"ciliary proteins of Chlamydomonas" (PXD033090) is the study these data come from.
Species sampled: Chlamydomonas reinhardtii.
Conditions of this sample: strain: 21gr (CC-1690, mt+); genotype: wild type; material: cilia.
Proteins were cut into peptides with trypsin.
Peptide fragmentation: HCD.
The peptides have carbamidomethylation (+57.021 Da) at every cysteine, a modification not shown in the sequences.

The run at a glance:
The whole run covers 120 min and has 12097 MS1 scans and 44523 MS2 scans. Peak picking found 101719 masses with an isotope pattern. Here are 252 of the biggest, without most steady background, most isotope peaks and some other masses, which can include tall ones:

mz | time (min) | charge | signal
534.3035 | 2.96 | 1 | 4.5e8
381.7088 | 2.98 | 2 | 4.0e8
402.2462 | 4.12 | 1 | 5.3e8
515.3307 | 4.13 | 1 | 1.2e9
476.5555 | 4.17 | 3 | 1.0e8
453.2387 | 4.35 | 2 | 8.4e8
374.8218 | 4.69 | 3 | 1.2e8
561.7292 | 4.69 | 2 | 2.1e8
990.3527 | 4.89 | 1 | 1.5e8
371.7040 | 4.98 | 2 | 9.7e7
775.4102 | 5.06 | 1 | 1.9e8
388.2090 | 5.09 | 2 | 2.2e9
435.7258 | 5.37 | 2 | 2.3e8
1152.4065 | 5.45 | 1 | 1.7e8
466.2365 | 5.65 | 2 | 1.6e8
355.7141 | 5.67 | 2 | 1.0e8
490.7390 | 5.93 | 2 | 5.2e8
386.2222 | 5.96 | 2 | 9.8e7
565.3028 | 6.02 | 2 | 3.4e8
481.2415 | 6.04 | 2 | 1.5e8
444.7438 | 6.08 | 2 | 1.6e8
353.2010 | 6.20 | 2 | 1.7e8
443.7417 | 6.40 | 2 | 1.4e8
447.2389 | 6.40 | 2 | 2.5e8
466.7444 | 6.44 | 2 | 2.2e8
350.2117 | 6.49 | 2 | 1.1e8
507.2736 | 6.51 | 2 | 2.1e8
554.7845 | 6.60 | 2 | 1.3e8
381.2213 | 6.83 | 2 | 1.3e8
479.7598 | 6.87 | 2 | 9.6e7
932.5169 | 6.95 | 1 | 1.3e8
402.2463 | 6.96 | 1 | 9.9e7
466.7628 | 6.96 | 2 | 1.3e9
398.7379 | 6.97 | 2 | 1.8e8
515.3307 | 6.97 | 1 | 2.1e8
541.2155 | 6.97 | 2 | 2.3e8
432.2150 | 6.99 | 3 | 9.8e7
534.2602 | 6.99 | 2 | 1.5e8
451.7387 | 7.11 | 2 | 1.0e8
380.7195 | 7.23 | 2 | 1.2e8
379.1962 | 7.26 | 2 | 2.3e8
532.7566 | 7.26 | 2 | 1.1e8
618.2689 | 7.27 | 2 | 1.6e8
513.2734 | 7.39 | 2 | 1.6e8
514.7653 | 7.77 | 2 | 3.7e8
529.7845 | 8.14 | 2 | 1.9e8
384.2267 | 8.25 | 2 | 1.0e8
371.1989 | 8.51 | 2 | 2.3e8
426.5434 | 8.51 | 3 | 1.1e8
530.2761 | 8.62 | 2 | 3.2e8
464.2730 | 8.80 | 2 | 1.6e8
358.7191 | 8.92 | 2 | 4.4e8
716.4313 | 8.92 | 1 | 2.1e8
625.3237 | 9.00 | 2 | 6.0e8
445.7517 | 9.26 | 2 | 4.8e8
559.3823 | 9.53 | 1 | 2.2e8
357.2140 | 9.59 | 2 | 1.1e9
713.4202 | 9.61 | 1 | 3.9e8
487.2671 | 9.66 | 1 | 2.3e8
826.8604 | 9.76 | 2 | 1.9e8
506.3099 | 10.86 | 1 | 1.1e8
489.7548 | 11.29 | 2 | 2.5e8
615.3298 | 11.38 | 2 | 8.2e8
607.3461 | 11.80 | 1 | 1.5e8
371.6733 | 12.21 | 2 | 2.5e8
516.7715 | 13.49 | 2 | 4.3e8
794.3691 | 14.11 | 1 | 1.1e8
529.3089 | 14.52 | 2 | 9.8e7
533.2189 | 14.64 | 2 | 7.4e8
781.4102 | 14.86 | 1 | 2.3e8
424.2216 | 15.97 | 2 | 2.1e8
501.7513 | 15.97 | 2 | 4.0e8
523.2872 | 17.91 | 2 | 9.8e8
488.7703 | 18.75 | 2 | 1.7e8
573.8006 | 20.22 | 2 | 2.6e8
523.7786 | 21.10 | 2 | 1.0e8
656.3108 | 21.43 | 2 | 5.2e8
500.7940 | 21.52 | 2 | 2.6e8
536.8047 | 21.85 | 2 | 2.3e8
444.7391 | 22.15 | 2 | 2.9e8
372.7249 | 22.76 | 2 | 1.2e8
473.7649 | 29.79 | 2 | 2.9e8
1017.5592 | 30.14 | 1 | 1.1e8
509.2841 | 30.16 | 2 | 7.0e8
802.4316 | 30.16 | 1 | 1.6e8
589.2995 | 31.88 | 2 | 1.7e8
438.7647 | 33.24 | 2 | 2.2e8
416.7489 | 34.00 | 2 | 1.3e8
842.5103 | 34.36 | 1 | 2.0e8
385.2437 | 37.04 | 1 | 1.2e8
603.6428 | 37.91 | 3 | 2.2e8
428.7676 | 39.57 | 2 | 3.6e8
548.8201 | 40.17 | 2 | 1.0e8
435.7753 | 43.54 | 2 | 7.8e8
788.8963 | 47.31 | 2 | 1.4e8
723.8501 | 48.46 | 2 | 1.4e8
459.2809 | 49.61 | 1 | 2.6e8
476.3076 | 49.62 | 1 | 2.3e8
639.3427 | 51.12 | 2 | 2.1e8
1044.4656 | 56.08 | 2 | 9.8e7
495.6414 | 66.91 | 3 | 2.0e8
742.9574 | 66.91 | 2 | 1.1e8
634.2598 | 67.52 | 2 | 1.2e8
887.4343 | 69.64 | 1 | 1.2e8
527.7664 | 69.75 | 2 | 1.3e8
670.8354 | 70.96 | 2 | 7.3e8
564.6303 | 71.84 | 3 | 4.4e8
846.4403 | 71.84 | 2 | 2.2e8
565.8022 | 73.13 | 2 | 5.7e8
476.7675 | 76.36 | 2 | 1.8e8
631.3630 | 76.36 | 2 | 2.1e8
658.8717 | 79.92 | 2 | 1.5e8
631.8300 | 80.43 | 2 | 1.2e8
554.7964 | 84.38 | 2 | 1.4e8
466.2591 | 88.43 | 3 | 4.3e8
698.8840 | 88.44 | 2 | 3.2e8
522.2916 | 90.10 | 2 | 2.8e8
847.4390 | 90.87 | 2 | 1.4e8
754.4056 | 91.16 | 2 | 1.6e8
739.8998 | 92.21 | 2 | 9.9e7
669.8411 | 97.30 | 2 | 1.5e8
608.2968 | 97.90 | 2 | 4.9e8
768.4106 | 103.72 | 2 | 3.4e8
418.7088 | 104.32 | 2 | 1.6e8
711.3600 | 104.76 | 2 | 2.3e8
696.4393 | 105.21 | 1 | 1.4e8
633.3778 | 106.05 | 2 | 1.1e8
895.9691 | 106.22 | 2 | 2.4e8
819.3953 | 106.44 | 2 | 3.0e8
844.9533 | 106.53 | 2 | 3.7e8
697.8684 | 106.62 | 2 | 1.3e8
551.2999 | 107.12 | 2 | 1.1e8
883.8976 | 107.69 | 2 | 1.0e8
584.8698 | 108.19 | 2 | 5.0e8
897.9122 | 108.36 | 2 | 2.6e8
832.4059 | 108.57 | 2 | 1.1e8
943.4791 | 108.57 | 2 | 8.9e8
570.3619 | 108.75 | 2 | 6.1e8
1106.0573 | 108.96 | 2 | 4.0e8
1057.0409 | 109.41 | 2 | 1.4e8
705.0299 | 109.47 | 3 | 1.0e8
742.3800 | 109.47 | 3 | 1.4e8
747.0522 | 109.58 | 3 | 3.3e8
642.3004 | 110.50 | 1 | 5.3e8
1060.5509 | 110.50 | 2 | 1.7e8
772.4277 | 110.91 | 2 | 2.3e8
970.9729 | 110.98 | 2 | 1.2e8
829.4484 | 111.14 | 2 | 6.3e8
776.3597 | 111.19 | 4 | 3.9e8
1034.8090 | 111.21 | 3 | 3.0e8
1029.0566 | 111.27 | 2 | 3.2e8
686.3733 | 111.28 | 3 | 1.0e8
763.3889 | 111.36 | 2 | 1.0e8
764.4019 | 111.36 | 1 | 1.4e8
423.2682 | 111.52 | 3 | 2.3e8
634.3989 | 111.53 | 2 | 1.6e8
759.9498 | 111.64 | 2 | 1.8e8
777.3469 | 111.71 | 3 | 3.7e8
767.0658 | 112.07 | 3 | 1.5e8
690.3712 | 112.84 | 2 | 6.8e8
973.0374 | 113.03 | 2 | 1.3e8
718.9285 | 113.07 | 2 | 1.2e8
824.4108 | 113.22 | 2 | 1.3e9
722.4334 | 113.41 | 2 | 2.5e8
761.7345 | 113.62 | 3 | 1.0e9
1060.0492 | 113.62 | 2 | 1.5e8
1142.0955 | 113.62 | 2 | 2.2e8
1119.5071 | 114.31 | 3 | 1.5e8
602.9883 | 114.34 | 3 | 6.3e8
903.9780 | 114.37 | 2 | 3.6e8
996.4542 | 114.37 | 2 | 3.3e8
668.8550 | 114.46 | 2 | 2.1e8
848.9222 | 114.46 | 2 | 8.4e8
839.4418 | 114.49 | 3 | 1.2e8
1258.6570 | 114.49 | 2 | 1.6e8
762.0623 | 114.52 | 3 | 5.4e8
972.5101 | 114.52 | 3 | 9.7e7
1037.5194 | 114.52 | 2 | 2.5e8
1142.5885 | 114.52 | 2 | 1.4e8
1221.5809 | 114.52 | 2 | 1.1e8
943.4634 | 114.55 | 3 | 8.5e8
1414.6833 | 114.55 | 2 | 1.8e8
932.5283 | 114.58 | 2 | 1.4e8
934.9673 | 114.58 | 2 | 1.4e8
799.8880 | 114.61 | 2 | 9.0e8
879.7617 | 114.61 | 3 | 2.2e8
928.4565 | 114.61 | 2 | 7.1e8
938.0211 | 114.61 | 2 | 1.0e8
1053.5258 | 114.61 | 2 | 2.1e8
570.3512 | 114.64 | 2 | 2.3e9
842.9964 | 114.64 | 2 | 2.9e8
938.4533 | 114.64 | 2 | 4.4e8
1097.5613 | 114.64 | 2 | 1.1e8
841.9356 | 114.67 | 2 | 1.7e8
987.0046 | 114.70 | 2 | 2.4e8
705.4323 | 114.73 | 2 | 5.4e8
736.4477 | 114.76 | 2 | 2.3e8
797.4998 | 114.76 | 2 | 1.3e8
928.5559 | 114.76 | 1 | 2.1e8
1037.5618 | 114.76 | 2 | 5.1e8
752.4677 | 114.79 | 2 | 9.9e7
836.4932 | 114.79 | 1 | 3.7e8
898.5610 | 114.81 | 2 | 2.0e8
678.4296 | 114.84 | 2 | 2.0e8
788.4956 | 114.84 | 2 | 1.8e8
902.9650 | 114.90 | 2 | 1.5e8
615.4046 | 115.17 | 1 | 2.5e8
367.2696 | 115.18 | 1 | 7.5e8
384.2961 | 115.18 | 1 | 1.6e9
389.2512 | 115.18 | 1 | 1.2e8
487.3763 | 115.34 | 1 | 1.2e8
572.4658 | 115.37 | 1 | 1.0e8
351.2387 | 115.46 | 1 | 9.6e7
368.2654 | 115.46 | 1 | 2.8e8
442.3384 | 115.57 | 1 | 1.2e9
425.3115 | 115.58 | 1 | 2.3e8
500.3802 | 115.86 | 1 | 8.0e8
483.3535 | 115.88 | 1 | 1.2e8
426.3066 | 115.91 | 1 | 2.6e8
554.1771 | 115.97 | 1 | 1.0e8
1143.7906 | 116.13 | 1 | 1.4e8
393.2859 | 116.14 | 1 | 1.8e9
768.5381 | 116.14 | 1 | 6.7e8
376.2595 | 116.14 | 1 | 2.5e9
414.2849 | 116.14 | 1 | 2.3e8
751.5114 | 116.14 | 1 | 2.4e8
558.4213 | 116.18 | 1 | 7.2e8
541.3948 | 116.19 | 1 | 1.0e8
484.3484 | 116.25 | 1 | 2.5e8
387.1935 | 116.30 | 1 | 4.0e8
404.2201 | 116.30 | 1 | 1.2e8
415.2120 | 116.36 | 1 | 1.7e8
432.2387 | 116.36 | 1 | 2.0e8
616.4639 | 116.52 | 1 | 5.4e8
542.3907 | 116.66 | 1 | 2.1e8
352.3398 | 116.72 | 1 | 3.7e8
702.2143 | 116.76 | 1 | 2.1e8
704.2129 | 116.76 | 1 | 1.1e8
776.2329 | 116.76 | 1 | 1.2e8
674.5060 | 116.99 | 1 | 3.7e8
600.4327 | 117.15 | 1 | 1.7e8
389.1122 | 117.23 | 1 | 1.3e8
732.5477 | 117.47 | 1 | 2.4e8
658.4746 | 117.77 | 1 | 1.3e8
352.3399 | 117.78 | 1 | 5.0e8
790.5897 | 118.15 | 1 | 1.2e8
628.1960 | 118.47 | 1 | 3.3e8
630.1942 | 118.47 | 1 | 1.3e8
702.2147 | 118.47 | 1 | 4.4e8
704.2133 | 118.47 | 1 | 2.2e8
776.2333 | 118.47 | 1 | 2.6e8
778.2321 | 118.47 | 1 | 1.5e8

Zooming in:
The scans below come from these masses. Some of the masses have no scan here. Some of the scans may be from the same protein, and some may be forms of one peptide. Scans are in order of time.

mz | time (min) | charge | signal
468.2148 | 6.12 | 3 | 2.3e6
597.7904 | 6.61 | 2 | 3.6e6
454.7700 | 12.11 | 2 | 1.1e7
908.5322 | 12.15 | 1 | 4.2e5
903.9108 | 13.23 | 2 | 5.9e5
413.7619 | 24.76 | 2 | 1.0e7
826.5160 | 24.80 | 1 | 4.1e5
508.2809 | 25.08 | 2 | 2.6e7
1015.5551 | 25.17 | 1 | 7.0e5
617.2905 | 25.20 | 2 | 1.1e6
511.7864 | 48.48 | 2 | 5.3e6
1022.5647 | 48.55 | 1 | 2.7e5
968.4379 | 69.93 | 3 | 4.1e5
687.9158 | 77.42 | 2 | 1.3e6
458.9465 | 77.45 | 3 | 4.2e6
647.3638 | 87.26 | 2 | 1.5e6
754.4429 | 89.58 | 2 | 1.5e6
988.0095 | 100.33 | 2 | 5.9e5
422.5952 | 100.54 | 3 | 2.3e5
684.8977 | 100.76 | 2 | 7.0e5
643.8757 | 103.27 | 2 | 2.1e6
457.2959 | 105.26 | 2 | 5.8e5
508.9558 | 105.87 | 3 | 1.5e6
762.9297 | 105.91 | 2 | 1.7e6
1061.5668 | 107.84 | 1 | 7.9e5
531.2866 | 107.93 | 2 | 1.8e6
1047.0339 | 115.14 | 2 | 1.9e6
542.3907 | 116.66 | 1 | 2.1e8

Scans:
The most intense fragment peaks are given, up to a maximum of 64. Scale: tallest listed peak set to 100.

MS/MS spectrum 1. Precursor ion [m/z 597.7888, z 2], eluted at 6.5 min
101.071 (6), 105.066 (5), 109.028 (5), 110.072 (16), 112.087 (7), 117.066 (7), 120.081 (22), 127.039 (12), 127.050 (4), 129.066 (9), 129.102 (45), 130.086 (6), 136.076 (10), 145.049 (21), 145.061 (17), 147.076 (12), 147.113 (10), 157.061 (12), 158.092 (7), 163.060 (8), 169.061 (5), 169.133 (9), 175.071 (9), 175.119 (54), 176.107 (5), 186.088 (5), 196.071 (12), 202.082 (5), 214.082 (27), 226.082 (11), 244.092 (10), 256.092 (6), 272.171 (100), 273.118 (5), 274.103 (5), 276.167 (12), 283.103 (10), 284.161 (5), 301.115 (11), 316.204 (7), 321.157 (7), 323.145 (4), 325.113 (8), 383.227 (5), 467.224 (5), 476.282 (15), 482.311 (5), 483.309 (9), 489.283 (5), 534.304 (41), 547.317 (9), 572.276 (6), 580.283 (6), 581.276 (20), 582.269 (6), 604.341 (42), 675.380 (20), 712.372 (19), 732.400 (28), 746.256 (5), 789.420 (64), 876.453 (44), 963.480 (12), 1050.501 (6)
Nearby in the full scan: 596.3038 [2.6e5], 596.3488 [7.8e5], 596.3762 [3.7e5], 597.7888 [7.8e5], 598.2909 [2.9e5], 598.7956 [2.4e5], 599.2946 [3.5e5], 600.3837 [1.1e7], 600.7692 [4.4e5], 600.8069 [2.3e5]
Top candidate: GSSSSGGAGASLTR (prob. 99%)
Peak labels: int(GA-CO) 101.071; immonium R-NH3 112.087; a2 117.066; b2-H2O 127.050; int(GA) 129.066; b2 145.061; int(SS-CO) 147.076; int(SS-H2O) 157.061; y1-NH3 158.092; int(SS) 175.071; y1 175.119; int(GGA) 186.088; int(SGG) 202.082; b3-H2O 214.082; int(SGGA) 273.118; y2 276.167; b4-H2O 301.115; y4 476.282; y5 547.317; y6 604.341; y7 675.380; y8 732.400; y9 789.420; y10 876.453; y11 963.480

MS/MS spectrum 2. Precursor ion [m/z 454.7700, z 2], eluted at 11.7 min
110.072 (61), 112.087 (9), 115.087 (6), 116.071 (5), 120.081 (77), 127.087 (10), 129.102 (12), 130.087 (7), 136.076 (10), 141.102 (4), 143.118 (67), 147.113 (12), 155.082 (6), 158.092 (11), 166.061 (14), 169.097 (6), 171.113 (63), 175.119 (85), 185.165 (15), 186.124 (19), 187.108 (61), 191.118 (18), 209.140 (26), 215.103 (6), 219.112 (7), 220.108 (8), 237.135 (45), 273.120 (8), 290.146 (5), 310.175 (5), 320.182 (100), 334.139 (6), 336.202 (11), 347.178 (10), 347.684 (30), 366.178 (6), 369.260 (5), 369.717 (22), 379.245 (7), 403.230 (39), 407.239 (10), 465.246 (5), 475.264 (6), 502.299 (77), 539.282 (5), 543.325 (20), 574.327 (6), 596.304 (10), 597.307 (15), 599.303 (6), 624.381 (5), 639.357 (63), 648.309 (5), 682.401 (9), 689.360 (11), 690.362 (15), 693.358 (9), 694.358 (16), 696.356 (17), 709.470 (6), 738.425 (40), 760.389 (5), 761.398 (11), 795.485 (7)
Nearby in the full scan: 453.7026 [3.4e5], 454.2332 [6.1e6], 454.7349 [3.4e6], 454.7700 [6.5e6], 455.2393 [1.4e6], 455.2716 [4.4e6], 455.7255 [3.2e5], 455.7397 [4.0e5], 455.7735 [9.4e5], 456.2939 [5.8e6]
Top candidate: AVVHVIDR (prob. 99%)
Peak labels: immonium H 110.072; immonium R-NH3 112.087; a2 143.118; y1-NH3 158.092; b2 171.113; y1 175.119; int(VH-CO) 209.140; int(VH) 237.135; y2-NH3 273.120; y2 290.146; y5++ 320.182; int(VVH) 336.202; y6++ 369.717; a4 379.245; y3 403.230; b4 407.239; int(HVID) 465.246; y4 502.299; y5 639.357; y6 738.425
Probably co-isolated: FADVQATR, 2+, precursor 454.24. Ions: b2 219.112; b3 334.139; y4 475.264; y5 574.327; y6 689.360

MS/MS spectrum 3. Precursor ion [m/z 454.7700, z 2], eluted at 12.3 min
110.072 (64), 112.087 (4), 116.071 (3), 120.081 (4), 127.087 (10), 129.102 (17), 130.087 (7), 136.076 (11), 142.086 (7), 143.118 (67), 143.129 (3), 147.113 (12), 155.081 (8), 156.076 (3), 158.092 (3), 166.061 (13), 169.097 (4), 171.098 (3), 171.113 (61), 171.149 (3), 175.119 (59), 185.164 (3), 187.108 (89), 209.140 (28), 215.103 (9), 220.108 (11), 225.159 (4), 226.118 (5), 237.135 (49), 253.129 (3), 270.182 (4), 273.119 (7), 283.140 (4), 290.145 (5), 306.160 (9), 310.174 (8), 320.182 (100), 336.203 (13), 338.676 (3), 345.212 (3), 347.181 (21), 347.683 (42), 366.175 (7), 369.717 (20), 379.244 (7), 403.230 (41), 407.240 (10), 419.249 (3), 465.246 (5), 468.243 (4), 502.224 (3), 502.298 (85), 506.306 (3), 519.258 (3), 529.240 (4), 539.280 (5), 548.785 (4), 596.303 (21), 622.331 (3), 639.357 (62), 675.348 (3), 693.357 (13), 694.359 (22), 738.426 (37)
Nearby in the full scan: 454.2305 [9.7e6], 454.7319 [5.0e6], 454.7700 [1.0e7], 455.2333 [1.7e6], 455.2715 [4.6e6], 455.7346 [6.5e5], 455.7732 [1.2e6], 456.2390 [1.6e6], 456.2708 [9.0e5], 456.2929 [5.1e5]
Same precursor as scan 2. Recurring here: scan 2's y1, y2, y3, y4, y5, y5++, y6 and y6++.
Top candidate: AVVHVIDR (prob. 99%)
Peak labels: immonium H 110.072; immonium R-NH3 112.087; a2 143.118; y1-NH3 158.092; b2 171.113; y1 175.119; int(VH-CO) 209.140; int(VH) 237.135; b3 270.182; y2-NH3 273.119; y2 290.145; y5++ 320.182; int(VVH) 336.203; y6++ 369.717; a4 379.244; y3 403.230; b4 407.240; y7++ 419.249; int(HVID) 465.246; y4 502.298; b5 506.306; y5-NH3 622.331; y5 639.357; y6 738.426
Probably co-isolated: DVPGAGTYK, 2+, precursor 454.23. Ions: y1 147.113; b2 215.103; y2 310.174; y4 468.243; y5 539.280; y6 596.303; y7 693.357

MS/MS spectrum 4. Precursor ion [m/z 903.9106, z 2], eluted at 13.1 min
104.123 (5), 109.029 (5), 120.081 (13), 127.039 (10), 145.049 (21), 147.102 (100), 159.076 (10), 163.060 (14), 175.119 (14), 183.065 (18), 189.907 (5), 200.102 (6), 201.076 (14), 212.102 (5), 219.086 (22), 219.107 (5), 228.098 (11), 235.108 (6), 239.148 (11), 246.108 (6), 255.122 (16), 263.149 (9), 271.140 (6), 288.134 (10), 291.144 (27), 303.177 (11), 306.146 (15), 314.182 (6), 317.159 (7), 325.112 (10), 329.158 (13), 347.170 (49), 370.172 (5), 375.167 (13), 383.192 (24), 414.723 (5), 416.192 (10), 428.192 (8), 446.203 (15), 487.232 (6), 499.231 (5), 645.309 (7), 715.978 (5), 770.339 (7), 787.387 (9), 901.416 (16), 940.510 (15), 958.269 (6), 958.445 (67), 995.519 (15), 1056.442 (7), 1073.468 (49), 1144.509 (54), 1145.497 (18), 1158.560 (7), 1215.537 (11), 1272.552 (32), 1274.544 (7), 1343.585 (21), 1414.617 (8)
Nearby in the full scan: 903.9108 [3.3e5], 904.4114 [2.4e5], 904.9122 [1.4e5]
Top candidate: SASFAAGAAN(+0.98)GGGGGGGGGAAQR (prob. 99%)
Peak labels: immonium F 120.081; b2 159.076; y1 175.119; int(AQ) 200.102; b3-H2O 228.098; int(SF) 235.108; b3 246.108; int(AAQ) 271.140; int(ASF-H2O) 288.134; y2 303.177; int(ASF) 306.146; int(FAAG) 347.170; b4-H2O 375.167; b5-H2O 446.203; y10 787.387; y12 901.416; y13 958.445; y14-NH3 1056.442; y14 1073.468; y15 1144.509; y16 1215.537; y17 1272.552; y18 1343.585

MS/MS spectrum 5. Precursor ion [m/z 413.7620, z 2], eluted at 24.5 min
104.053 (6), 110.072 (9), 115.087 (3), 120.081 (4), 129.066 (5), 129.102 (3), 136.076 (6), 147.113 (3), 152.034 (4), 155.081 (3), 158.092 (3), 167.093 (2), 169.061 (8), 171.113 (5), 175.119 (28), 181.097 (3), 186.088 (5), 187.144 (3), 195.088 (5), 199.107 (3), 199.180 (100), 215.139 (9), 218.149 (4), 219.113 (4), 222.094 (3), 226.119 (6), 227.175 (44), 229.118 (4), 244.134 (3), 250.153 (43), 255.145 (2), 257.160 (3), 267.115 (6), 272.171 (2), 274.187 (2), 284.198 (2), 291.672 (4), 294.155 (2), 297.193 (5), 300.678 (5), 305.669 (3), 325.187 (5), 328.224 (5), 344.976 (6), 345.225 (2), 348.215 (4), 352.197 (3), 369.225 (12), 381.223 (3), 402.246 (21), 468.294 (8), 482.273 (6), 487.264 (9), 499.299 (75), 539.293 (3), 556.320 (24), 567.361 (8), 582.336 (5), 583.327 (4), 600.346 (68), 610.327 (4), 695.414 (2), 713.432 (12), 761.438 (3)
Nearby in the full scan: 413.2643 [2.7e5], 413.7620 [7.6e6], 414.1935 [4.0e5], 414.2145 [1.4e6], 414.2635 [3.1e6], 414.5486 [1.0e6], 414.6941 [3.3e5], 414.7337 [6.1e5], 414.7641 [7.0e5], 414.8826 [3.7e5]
Top candidate: IITPGAVR (prob. 99%)
Peak labels: int(GA) 129.066; int(PG) 155.081; y1-NH3 158.092; int(AV) 171.113; y1 175.119; int(TP-H2O) 181.097; int(IT-CO) 187.144; int(TP) 199.107; a2 199.180; int(IT) 215.139; int(PGA) 226.119; b2 227.175; y5++ 250.153; y2-NH3 257.160; y2 274.187; y6-H2O++ 291.672; y6++ 300.678; int(PGAV) 325.187; b3 328.224; y3 345.225; y7-H2O++ 348.215; y4 402.246; y5-NH3 482.273; y5 499.299; y6-H2O 582.336; y6 600.346; y7-H2O 695.414; y7 713.432

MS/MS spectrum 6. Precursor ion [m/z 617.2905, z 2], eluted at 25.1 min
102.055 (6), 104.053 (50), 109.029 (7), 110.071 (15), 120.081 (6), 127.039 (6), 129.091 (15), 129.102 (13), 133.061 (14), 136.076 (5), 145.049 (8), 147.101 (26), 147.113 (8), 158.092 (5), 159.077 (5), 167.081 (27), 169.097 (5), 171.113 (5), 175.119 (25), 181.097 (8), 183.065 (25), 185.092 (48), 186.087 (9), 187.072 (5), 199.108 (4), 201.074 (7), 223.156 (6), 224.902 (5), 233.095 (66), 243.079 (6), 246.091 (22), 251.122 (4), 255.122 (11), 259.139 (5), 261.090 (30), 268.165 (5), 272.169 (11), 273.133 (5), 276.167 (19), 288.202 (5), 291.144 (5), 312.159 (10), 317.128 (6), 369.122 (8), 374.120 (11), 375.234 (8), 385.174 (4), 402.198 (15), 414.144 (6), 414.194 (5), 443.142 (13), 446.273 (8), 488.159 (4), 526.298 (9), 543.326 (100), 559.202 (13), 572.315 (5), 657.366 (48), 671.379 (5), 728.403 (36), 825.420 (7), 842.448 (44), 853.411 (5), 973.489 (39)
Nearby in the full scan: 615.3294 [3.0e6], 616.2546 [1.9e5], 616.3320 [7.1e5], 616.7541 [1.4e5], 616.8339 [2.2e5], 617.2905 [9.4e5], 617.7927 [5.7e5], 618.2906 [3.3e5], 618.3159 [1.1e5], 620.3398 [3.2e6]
Top candidate: EMMNANPAVTR (prob. 99%)
Peak labels: a1 102.055; immonium M 104.053; y1-NH3 158.092; int(PA) 169.097; int(AV) 171.113; y1 175.119; int(NA) 186.087; a2 233.095; b2-H2O 243.079; int(MN) 246.091; y2-NH3 259.139; b2 261.090; int(PAV) 268.165; y5++ 272.169; y2 276.167; int(MNA) 317.128; b3-H2O 374.120; y3 375.234; y4 446.273; b4-H2O 488.159; y5-NH3 526.298; y5 543.326; b5-H2O 559.202; y6 657.366; y7 728.403; y8-NH3 825.420; y8 842.448; y9 973.489

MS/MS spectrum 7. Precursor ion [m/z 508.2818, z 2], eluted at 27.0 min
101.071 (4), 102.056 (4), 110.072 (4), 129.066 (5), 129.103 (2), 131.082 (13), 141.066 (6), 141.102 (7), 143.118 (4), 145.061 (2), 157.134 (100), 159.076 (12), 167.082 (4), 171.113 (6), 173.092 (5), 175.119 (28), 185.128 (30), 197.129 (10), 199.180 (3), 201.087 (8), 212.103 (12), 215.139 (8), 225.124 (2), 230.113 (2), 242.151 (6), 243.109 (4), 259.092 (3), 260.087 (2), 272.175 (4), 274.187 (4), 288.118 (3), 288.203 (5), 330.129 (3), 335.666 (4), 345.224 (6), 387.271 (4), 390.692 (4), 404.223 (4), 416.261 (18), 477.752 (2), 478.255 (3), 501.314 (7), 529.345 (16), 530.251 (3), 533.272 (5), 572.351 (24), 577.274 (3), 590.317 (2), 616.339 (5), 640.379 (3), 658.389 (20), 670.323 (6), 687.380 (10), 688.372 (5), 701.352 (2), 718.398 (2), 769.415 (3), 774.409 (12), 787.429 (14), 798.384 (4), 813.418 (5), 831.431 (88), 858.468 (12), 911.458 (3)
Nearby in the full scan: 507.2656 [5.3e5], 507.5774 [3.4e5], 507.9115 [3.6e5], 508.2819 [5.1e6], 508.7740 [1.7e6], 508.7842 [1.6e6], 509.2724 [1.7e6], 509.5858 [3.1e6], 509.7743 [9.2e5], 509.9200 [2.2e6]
Top candidate: ALGSDANVIR (prob. 99%)
Peak labels: int(LG-CO) 143.118; int(GS) 145.061; a2 157.134; int(LG) 171.113; y1 175.119; b2 185.128; b3 242.151; int(GSD) 260.087; y2 288.203; y3 387.271; y4 501.314; y5 572.351; y6 687.380; y7 774.409; y8-H2O 813.418; y8 831.431
Probably co-isolated: ASAEELAAVR, 2+, precursor 508.77. Ions: b2 159.076; b3 230.113; y2 274.187; y3 345.224; y4 416.261; y5 529.345; y6 658.389; y7 787.429; y8 858.468

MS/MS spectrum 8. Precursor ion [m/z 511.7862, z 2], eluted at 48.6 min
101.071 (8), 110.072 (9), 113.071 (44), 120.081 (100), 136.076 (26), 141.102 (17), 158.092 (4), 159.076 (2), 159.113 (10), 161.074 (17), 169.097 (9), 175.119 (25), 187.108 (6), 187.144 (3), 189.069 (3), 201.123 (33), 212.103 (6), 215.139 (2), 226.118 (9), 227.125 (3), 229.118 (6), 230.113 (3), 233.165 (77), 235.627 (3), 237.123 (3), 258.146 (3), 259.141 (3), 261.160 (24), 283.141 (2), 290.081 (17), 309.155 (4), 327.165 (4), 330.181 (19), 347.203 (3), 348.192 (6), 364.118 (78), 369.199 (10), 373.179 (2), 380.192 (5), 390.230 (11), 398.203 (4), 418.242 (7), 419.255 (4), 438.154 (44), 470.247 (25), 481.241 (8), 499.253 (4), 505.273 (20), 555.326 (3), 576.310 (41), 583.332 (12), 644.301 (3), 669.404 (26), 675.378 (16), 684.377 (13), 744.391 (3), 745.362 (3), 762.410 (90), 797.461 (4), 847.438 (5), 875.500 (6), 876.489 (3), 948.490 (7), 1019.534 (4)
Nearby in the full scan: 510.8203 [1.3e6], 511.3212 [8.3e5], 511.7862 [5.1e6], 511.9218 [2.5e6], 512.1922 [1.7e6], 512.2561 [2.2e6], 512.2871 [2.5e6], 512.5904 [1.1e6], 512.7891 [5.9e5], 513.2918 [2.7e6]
Top candidate: FLSVASAATR (prob. 99%)
Peak labels: immonium F 120.081; y1-NH3 158.092; int(AS) 159.076; int(SV-CO) 159.113; int(SV-H2O) 169.097; y1 175.119; int(SV) 187.108; int(LS) 201.123; int(ASA-H2O) 212.103; int(ASA) 230.113; a2 233.165; int(SVA) 258.146; y2-NH3 259.141; b2 261.160; b3-H2O 330.181; y3 347.203; b3 348.192; y4 418.242; y5 505.273; y6 576.310; y7 675.378; y8 762.410; y9 875.500

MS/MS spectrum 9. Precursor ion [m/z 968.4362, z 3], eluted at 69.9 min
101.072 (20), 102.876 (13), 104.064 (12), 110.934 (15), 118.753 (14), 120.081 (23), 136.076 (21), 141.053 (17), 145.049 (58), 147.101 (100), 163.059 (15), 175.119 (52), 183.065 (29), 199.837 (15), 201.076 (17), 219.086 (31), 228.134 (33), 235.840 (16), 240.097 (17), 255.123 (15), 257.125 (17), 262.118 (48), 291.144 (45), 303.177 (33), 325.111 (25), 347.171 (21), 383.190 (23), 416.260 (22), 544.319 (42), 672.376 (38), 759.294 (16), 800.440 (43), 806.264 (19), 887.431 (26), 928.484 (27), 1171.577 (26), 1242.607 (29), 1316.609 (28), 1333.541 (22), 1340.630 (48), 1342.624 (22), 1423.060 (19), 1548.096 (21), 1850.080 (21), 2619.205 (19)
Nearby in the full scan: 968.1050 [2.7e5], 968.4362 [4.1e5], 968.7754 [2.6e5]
Top candidate: FNLGGDEEGGGGDAQQQADQQQQQLQR isolated at M+1 (prob. 55%); or FNLGGDEEGGGGDAQ(+0.98)QQADQQQQQLQR (prob. 10%); or FNLGGDEEGGGGDAQQ(+0.98)QADQQQQQLQR (prob. 10%); or FNLGGDEEGGGGDAQQQ(+0.98)ADQQQQQLQR (prob. 10%)
Peak labels (top candidate): immonium Q 101.072; immonium F 120.081; y1 175.119; int(LGG) 228.134; b2 262.118; y2 303.177; y3 416.260; y4 544.319; y5 672.376; y6 800.440; y9 1171.577; y10 1242.607

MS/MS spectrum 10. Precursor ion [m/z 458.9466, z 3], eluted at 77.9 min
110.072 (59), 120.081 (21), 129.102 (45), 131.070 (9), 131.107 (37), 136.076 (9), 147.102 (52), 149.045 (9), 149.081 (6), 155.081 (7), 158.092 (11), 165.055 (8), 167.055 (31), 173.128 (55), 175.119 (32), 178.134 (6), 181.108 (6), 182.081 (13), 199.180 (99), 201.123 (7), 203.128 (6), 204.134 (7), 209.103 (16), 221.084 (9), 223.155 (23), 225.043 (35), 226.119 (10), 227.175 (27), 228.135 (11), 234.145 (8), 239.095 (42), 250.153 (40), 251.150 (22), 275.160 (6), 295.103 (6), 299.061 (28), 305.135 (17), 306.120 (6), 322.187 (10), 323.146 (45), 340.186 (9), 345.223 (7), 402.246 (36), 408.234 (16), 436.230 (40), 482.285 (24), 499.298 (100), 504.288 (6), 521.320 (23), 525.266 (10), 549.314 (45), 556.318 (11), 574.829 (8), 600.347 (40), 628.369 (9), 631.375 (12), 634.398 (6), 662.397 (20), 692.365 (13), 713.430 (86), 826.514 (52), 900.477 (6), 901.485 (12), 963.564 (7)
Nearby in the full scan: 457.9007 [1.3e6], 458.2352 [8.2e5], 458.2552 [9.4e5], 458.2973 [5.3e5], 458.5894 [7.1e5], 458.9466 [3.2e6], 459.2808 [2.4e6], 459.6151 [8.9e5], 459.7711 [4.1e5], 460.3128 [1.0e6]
Relative to scan 5, the neutral mass is about 548.31 Da heavier. The peaks in common include that scan's b2, y1, y3, y4, y5, y5++, y6 and y7. Shifted by that mass, divided by the ion's charge: scan 5's y6++ to 574.829 (y11++ here).
Top candidate: ILNAHIITPGAVR (prob. 99%)
Peak labels: immonium H 110.072; int(PG) 155.081; y1-NH3 158.092; y1 175.119; int(AH-CO) 181.108; a2 199.180; int(AH) 209.103; int(HI-CO) 223.155; int(PGA) 226.119; b2 227.175; int(LN) 228.135; y5++ 250.153; int(HI) 251.150; b5++ 275.160; int(AHI) 322.187; int(NAH) 323.146; y3 345.223; y4 402.246; int(LNAH) 436.230; y9++ 482.285; y5 499.298; a5 521.320; b5 549.314; y11++ 574.829; y6 600.347; y12++ 631.375; a6 634.398; b6 662.397; y7 713.430; y8 826.514; y9 963.564

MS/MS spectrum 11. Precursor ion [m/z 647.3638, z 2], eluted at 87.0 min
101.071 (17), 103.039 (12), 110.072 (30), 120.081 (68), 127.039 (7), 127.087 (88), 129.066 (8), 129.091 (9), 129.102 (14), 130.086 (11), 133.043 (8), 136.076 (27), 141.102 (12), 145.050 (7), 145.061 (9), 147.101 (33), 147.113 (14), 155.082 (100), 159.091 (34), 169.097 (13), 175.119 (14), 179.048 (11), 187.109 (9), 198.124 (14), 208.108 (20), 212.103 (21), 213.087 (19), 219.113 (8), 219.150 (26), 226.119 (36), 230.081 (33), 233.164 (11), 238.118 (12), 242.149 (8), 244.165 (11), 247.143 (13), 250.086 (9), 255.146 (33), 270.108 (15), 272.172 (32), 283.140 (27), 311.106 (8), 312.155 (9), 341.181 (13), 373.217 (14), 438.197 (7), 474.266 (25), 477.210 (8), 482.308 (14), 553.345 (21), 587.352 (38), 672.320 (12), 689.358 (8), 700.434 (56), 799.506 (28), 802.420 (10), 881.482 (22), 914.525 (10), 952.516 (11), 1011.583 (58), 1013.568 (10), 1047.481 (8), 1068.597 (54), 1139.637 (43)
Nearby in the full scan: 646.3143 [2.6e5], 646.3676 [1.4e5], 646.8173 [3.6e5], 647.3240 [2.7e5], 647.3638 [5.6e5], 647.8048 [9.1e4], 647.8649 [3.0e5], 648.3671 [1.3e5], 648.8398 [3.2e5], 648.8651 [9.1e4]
Top candidate: GPAGPDVLLTTPR (prob. 99%)
Peak labels: int(AG-CO) 101.071; a2 127.087; int(AG) 129.066; int(PA-CO) 141.102; b2 155.082; int(PA) 169.097; y1 175.119; a3 198.124; b3-H2O 208.108; int(PD) 213.087; b3 226.119; y2-NH3 255.146; int(GPD) 270.108; y2 272.172; b4 283.140; int(PDV) 312.155; y3 373.217; int(PAGPD) 438.197; y4 474.266; b6-H2O 477.210; y5 587.352; b8-H2O 689.358; y6 700.434; y7 799.506; y8 914.525; y9 1011.583; y10 1068.597; y11 1139.637

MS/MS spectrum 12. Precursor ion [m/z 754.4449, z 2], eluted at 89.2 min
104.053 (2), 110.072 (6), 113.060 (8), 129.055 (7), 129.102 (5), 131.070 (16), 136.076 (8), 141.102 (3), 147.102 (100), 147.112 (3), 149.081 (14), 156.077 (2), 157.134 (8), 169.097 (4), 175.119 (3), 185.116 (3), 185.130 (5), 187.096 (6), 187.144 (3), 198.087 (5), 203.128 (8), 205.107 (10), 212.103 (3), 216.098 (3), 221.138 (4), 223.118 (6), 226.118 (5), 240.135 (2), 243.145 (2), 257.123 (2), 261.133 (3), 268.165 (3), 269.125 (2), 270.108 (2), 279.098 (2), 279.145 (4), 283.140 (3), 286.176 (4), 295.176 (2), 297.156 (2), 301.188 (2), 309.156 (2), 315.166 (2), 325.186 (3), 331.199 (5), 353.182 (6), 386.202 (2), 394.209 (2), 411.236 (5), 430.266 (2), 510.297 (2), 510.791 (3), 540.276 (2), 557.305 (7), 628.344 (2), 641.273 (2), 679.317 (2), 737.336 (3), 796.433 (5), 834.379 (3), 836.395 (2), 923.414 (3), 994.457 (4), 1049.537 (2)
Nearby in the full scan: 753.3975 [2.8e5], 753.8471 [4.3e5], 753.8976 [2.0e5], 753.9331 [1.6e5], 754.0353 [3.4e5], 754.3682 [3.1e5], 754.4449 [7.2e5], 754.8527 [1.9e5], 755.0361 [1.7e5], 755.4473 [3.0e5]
Top candidate: not identified

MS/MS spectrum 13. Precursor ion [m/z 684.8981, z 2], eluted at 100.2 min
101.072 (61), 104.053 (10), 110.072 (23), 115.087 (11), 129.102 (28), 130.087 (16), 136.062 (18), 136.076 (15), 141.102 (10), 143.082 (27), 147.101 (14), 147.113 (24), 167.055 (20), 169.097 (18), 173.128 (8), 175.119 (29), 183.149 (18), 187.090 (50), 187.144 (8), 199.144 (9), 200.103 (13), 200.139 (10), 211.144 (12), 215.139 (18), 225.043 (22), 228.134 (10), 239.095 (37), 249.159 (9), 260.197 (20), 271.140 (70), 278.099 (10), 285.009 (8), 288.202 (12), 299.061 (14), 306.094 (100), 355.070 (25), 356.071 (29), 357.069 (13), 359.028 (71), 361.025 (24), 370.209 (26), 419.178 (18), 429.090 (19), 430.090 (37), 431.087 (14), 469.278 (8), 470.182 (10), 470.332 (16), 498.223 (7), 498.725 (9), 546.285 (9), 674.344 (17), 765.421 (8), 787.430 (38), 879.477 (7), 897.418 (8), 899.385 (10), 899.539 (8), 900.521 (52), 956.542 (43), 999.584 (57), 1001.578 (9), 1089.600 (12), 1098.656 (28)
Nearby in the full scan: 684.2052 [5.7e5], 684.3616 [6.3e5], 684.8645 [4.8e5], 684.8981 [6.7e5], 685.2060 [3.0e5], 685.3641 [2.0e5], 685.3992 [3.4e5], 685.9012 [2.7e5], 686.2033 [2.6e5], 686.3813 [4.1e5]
Top candidate: AAQVVLIQEEIR (prob. 99%)
Peak labels: immonium Q 101.072; a2 115.087; b2 143.082; y1 175.119; b3 271.140; y2 288.202; b4 370.209; b5 469.278; y4 546.285; y5 674.344; y6 787.430; y7 900.521; y8 999.584; y9 1098.656

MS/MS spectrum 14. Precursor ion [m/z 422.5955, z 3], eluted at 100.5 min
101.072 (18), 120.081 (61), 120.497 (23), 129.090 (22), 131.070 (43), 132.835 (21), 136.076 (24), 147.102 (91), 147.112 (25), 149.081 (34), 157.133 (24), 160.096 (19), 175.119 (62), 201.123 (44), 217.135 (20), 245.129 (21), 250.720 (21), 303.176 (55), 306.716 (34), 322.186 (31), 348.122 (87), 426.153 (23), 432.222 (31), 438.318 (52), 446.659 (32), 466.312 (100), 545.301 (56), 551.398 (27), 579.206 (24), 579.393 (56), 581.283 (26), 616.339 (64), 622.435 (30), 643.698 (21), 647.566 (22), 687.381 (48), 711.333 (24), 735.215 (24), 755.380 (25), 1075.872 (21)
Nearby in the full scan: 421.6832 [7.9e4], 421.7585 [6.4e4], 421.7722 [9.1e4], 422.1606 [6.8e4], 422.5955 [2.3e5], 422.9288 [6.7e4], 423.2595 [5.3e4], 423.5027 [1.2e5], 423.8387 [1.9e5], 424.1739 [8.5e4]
Top candidate: RVPLLAALEQR (prob. 99%)
Peak labels: immonium Q 101.072; b2-NH3++ 120.081; y1 175.119; y2 303.176; y3 432.222; a4 438.318; b4 466.312; y4 545.301; a5 551.398; b5 579.393; y5 616.339; y6 687.381

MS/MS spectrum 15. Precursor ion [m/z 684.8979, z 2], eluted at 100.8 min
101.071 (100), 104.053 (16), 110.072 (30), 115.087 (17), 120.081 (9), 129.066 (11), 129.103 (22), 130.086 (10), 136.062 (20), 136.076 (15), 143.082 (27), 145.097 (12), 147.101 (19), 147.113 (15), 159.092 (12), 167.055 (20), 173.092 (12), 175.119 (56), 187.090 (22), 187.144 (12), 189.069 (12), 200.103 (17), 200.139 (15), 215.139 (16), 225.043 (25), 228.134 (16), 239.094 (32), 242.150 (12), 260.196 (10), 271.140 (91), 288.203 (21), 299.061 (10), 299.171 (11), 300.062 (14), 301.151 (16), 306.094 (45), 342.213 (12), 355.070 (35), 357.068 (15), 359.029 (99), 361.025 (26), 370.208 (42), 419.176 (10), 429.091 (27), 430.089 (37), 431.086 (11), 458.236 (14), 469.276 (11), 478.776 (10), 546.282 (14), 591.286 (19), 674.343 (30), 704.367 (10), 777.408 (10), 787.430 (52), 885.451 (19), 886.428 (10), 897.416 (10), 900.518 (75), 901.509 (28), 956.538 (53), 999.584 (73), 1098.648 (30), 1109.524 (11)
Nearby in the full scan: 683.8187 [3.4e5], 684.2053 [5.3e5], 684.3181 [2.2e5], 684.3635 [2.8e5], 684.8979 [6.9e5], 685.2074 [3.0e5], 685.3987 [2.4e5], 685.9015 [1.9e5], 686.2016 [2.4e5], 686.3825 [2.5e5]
The same precursor as scan 13. Shared peaks include that scan's b5, y1, y2, y5, y6, y7, y8 and y9.
Top candidate: AAQVVLIQEEIR (prob. 99%)
Peak labels: immonium Q 101.071; a2 115.087; b2 143.082; y1 175.119; b3 271.140; y2 288.203; int(AQV) 299.171; a4 342.213; b4 370.208; b5 469.276; y5 674.343; y6 787.430; y7 900.518; y8 999.584; y9 1098.648

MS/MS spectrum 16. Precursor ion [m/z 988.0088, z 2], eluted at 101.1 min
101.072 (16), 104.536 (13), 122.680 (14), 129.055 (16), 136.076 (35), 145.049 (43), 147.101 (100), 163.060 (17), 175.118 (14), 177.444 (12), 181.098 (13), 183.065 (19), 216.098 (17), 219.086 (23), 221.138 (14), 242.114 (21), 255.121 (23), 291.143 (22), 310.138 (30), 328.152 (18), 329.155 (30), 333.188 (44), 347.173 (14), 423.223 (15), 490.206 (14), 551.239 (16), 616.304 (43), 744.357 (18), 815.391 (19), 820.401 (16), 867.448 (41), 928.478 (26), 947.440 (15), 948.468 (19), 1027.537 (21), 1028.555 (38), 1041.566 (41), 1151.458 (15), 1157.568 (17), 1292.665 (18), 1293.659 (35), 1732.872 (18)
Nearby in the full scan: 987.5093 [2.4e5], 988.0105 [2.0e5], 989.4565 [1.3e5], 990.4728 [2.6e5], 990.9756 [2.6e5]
Top candidate: unidentified

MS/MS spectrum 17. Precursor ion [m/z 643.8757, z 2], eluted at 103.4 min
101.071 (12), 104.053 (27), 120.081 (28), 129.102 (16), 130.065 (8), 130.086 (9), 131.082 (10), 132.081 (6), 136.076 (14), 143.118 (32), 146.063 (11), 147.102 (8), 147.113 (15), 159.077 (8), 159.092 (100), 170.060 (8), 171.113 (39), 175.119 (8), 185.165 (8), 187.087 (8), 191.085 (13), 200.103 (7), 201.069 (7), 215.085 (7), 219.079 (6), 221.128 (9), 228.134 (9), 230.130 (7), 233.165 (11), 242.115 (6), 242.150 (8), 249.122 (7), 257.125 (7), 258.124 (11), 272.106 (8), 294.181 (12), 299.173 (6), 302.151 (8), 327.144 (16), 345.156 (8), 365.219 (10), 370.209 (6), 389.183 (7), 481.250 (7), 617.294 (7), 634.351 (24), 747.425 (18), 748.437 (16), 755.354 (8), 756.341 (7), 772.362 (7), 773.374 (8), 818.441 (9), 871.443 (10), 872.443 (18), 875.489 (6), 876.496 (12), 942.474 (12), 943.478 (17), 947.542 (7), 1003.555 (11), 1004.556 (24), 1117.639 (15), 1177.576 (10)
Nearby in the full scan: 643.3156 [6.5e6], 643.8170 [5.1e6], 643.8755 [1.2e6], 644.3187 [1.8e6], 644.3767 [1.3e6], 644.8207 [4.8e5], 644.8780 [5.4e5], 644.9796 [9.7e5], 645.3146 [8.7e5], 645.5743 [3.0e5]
Top candidate: AVLGAQLSTLTGR (prob. 99%)
Peak labels: immonium Q 101.071; a2 143.118; b2 171.113; y1 175.119; y7-H2O++ 365.219; y6 634.351; y7 747.425; y8 875.489; y10 1003.555

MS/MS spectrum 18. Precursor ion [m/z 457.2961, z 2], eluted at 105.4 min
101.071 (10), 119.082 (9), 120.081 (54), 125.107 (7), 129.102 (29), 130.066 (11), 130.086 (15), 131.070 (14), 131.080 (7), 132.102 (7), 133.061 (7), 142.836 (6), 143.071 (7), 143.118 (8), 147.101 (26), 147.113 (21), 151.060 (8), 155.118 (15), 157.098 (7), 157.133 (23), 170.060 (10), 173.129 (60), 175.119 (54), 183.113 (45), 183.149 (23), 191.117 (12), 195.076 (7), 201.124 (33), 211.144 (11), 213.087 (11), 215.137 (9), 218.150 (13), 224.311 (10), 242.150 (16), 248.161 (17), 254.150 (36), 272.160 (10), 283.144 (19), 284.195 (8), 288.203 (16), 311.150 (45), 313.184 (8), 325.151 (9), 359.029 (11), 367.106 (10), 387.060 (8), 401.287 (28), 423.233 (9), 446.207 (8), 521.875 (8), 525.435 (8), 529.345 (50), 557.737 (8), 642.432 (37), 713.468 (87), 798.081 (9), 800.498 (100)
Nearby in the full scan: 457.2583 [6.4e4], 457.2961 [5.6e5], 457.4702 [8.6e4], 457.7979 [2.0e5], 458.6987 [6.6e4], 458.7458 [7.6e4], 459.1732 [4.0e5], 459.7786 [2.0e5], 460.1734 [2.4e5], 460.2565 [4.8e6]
Top candidate: LSALQLLR (prob. 99%)
Peak labels: immonium Q 101.071; a2 173.129; y1 175.119; b2-H2O 183.113; b2 201.124; int(LQ) 242.150; b3-H2O 254.150; b3 272.160; y2 288.203; y3 401.287; y4 529.345; y5 642.432; y6 713.468; y7 800.498

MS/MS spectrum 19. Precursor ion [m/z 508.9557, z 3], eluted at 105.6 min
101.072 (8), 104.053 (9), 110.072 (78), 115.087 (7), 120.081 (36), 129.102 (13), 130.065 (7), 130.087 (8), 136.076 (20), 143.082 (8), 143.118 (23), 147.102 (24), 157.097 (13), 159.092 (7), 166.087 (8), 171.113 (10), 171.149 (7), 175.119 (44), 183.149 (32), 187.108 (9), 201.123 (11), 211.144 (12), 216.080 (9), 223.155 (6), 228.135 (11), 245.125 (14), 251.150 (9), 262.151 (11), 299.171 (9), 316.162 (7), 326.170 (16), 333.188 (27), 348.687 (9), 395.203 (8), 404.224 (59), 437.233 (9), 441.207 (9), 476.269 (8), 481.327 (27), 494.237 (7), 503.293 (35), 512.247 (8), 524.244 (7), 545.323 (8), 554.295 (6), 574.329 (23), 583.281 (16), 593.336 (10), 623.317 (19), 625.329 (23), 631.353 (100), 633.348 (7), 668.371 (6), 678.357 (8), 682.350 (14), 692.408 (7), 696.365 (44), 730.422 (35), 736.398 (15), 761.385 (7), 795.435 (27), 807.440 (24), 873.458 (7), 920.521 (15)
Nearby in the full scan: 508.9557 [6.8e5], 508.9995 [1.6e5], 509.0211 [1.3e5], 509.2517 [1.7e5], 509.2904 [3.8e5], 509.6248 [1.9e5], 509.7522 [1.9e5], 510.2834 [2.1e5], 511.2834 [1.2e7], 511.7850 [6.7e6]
Top candidate: LPAGSGAAAVVGAVAASR (prob. 99%)
Peak labels: int(AA-CO) 115.087; int(VG-CO) 129.102; int(AA) 143.082; int(AV-CO) 143.118; int(VG) 157.097; int(AV) 171.113; y1 175.119; a2 183.149; b2 211.144; int(VGA) 228.135; y2-NH3 245.125; y2 262.151; int(GAVA) 299.171; y3-NH3 316.162; y3 333.188; y4 404.224; int(PAGSGA) 441.207; y5 503.293; b7 554.295; y6 574.329; b8 625.329; y7 631.353; a9 668.371; b9-H2O 678.357; b9 696.365; y8 730.422; b10 795.435

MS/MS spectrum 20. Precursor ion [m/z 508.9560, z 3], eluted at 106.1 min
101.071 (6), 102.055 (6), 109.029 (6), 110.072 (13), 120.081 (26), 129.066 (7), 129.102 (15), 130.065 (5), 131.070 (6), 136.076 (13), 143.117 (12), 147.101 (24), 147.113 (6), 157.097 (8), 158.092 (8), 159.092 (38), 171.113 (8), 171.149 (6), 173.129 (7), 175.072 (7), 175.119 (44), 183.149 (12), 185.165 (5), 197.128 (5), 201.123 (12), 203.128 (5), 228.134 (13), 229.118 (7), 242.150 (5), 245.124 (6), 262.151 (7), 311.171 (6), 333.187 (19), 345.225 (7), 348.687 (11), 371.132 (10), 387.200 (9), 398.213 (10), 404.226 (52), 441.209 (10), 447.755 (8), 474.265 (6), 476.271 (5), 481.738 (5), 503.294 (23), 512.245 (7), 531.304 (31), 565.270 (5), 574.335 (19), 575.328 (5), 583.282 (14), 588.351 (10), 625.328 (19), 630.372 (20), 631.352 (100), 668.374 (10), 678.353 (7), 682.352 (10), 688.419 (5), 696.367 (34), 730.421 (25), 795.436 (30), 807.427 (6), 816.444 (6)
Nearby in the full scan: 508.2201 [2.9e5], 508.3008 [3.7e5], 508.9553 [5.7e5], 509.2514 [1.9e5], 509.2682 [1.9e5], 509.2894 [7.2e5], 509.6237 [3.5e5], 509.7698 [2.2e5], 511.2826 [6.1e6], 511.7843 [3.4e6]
Same precursor as scan 19. Recurring here: that scan's y1, y2, y3, y4, y5, y6, y7 and y8.
Top candidate: LPAGSGAAAVVGAVAASR (prob. 99%)
Peak labels: int(AG-CO) 101.071; int(AG) 129.066; int(VG-CO) 129.102; int(AV-CO) 143.117; int(VG) 157.097; y1-NH3 158.092; int(AV) 171.113; y1 175.119; a2 183.149; int(VGA) 228.134; int(AAV) 242.150; y2-NH3 245.124; y2 262.151; y3 333.187; y4-NH3 387.200; y4 404.226; int(PAGSGA) 441.209; y5 503.294; y6 574.335; b8 625.328; y7 631.352; a9 668.374; b9-H2O 678.353; b9 696.367; y8 730.421; b10 795.436

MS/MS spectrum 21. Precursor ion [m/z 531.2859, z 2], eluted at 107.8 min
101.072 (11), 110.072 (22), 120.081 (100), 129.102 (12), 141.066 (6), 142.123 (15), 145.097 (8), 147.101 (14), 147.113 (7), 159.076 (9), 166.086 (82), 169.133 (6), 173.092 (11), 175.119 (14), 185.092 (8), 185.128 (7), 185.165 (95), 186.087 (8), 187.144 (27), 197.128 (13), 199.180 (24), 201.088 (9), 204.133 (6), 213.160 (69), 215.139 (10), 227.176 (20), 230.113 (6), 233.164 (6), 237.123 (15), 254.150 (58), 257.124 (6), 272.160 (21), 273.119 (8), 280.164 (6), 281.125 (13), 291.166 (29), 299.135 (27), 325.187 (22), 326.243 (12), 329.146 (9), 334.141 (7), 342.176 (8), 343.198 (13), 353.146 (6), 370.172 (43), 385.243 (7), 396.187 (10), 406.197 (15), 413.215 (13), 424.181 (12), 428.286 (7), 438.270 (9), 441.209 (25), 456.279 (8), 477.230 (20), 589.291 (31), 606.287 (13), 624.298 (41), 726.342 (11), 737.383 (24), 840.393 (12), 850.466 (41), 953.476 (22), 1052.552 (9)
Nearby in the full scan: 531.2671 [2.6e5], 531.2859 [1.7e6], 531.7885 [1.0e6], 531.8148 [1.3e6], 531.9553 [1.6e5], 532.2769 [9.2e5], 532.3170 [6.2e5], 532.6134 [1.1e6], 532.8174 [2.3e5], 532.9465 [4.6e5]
Top candidate: GTILAPSNAAF (prob. 99%)
Peak labels: immonium F 120.081; b2-H2O 141.066; b2 159.076; y1 166.086; y2 237.123; b3-H2O 254.150; int(NAA) 257.124; b3 272.160; int(SNA) 273.119; int(PSN-H2O) 281.125; int(PSN) 299.135; int(APSN) 370.172; b4 385.243; a5 428.286; b5-H2O 438.270; int(PSNAA) 441.209; b5 456.279; y6 606.287; b8-NH3 737.383

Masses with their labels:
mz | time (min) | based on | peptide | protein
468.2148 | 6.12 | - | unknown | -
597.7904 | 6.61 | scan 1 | GSSSSGGAGASLTR | Cilia- and flagella-associated protein 43 (A0A2K3DHL8)
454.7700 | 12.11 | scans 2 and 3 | AVVHVIDR | FAS1 domain-containing protein (A0A2K3D1W6)
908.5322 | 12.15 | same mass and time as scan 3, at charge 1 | AVVHVIDR | FAS1 domain-containing protein (A0A2K3D1W6)
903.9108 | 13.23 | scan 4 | SASFAAGAAN(+0.98)GGGGGGGGGAAQR | Cilia- and flagella-associated protein 43 (A0A2K3DHL8)
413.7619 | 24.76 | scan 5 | IITPGAVR | FAS1 domain-containing protein (A0A2K3D1W6)
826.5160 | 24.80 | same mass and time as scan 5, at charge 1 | IITPGAVR | FAS1 domain-containing protein (A0A2K3D1W6)
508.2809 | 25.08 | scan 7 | ALGSDANVIR | FAS1 domain-containing protein (A0A2K3D1W6)
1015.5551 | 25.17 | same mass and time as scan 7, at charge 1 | ALGSDANVIR | FAS1 domain-containing protein (A0A2K3D1W6)
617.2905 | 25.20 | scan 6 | EMMNANPAVTR | Cilia- and flagella-associated protein 43 (A0A2K3DHL8)
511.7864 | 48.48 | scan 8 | FLSVASAATR | FAS1 domain-containing protein (A0A2K3D1W6)
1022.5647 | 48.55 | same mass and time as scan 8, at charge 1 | FLSVASAATR | FAS1 domain-containing protein (A0A2K3D1W6)
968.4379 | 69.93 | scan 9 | FNLGGDEEGGGGDAQQQADQQQQQLQR isolated at M+1 (uncertain) | Cilia- and flagella-associated protein 43 (A0A2K3DHL8)
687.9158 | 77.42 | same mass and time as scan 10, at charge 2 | ILNAHIITPGAVR | FAS1 domain-containing protein (A0A2K3D1W6)
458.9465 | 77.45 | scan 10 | ILNAHIITPGAVR | FAS1 domain-containing protein (A0A2K3D1W6)
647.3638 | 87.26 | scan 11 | GPAGPDVLLTTPR | Cilia- and flagella-associated protein 43 (A0A2K3DHL8)
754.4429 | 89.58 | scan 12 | unknown | -
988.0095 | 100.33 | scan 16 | unknown | -
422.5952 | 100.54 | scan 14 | RVPLLAALEQR | Cilia- and flagella-associated protein 43 (A0A2K3DHL8)
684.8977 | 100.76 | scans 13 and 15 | AAQVVLIQEEIR | Cilia- and flagella-associated protein 43 (A0A2K3DHL8)
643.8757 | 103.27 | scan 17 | AVLGAQLSTLTGR | Cilia- and flagella-associated protein 43 (A0A2K3DHL8)
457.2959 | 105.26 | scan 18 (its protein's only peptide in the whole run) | LSALQLLR | Uncharacterized protein (A0A2K3DAE9) (rests on one peptide)
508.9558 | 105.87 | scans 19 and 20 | LPAGSGAAAVVGAVAASR | Cilia- and flagella-associated protein 43 (A0A2K3DHL8)
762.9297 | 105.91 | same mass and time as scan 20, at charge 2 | LPAGSGAAAVVGAVAASR | Cilia- and flagella-associated protein 43 (A0A2K3DHL8)
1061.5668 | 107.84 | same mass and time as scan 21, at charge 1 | GTILAPSNAAF | FAS1 domain-containing protein (A0A2K3D1W6)
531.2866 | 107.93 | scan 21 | GTILAPSNAAF | FAS1 domain-containing protein (A0A2K3D1W6)
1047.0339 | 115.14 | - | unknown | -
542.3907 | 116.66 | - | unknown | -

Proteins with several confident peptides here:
- Scans 1, 4, 6, 9, 11, 13, 14, 15, 17, 19 and 20: 9 peptides of Cilia- and flagella-associated protein 43 (CHLRE_08g374700v5, A0A2K3DHL8). These scans cover residues 1363-1389, 1462-1473, 1595-1605, 1717-1729, 1733-1743, 1930-1942, 2017-2039, 2468-2485 and 2574-2587 of its 2630 residues.
- Scans 2, 3, 5, 7, 8, 10 and 21: 6 peptides of FAS1 domain-containing protein (CHLRE_12g492650v5, A0A2K3D1W6). These scans cover residues 142-151, 172-181, 356-366, 452-459 and 543-555 of its 660 residues.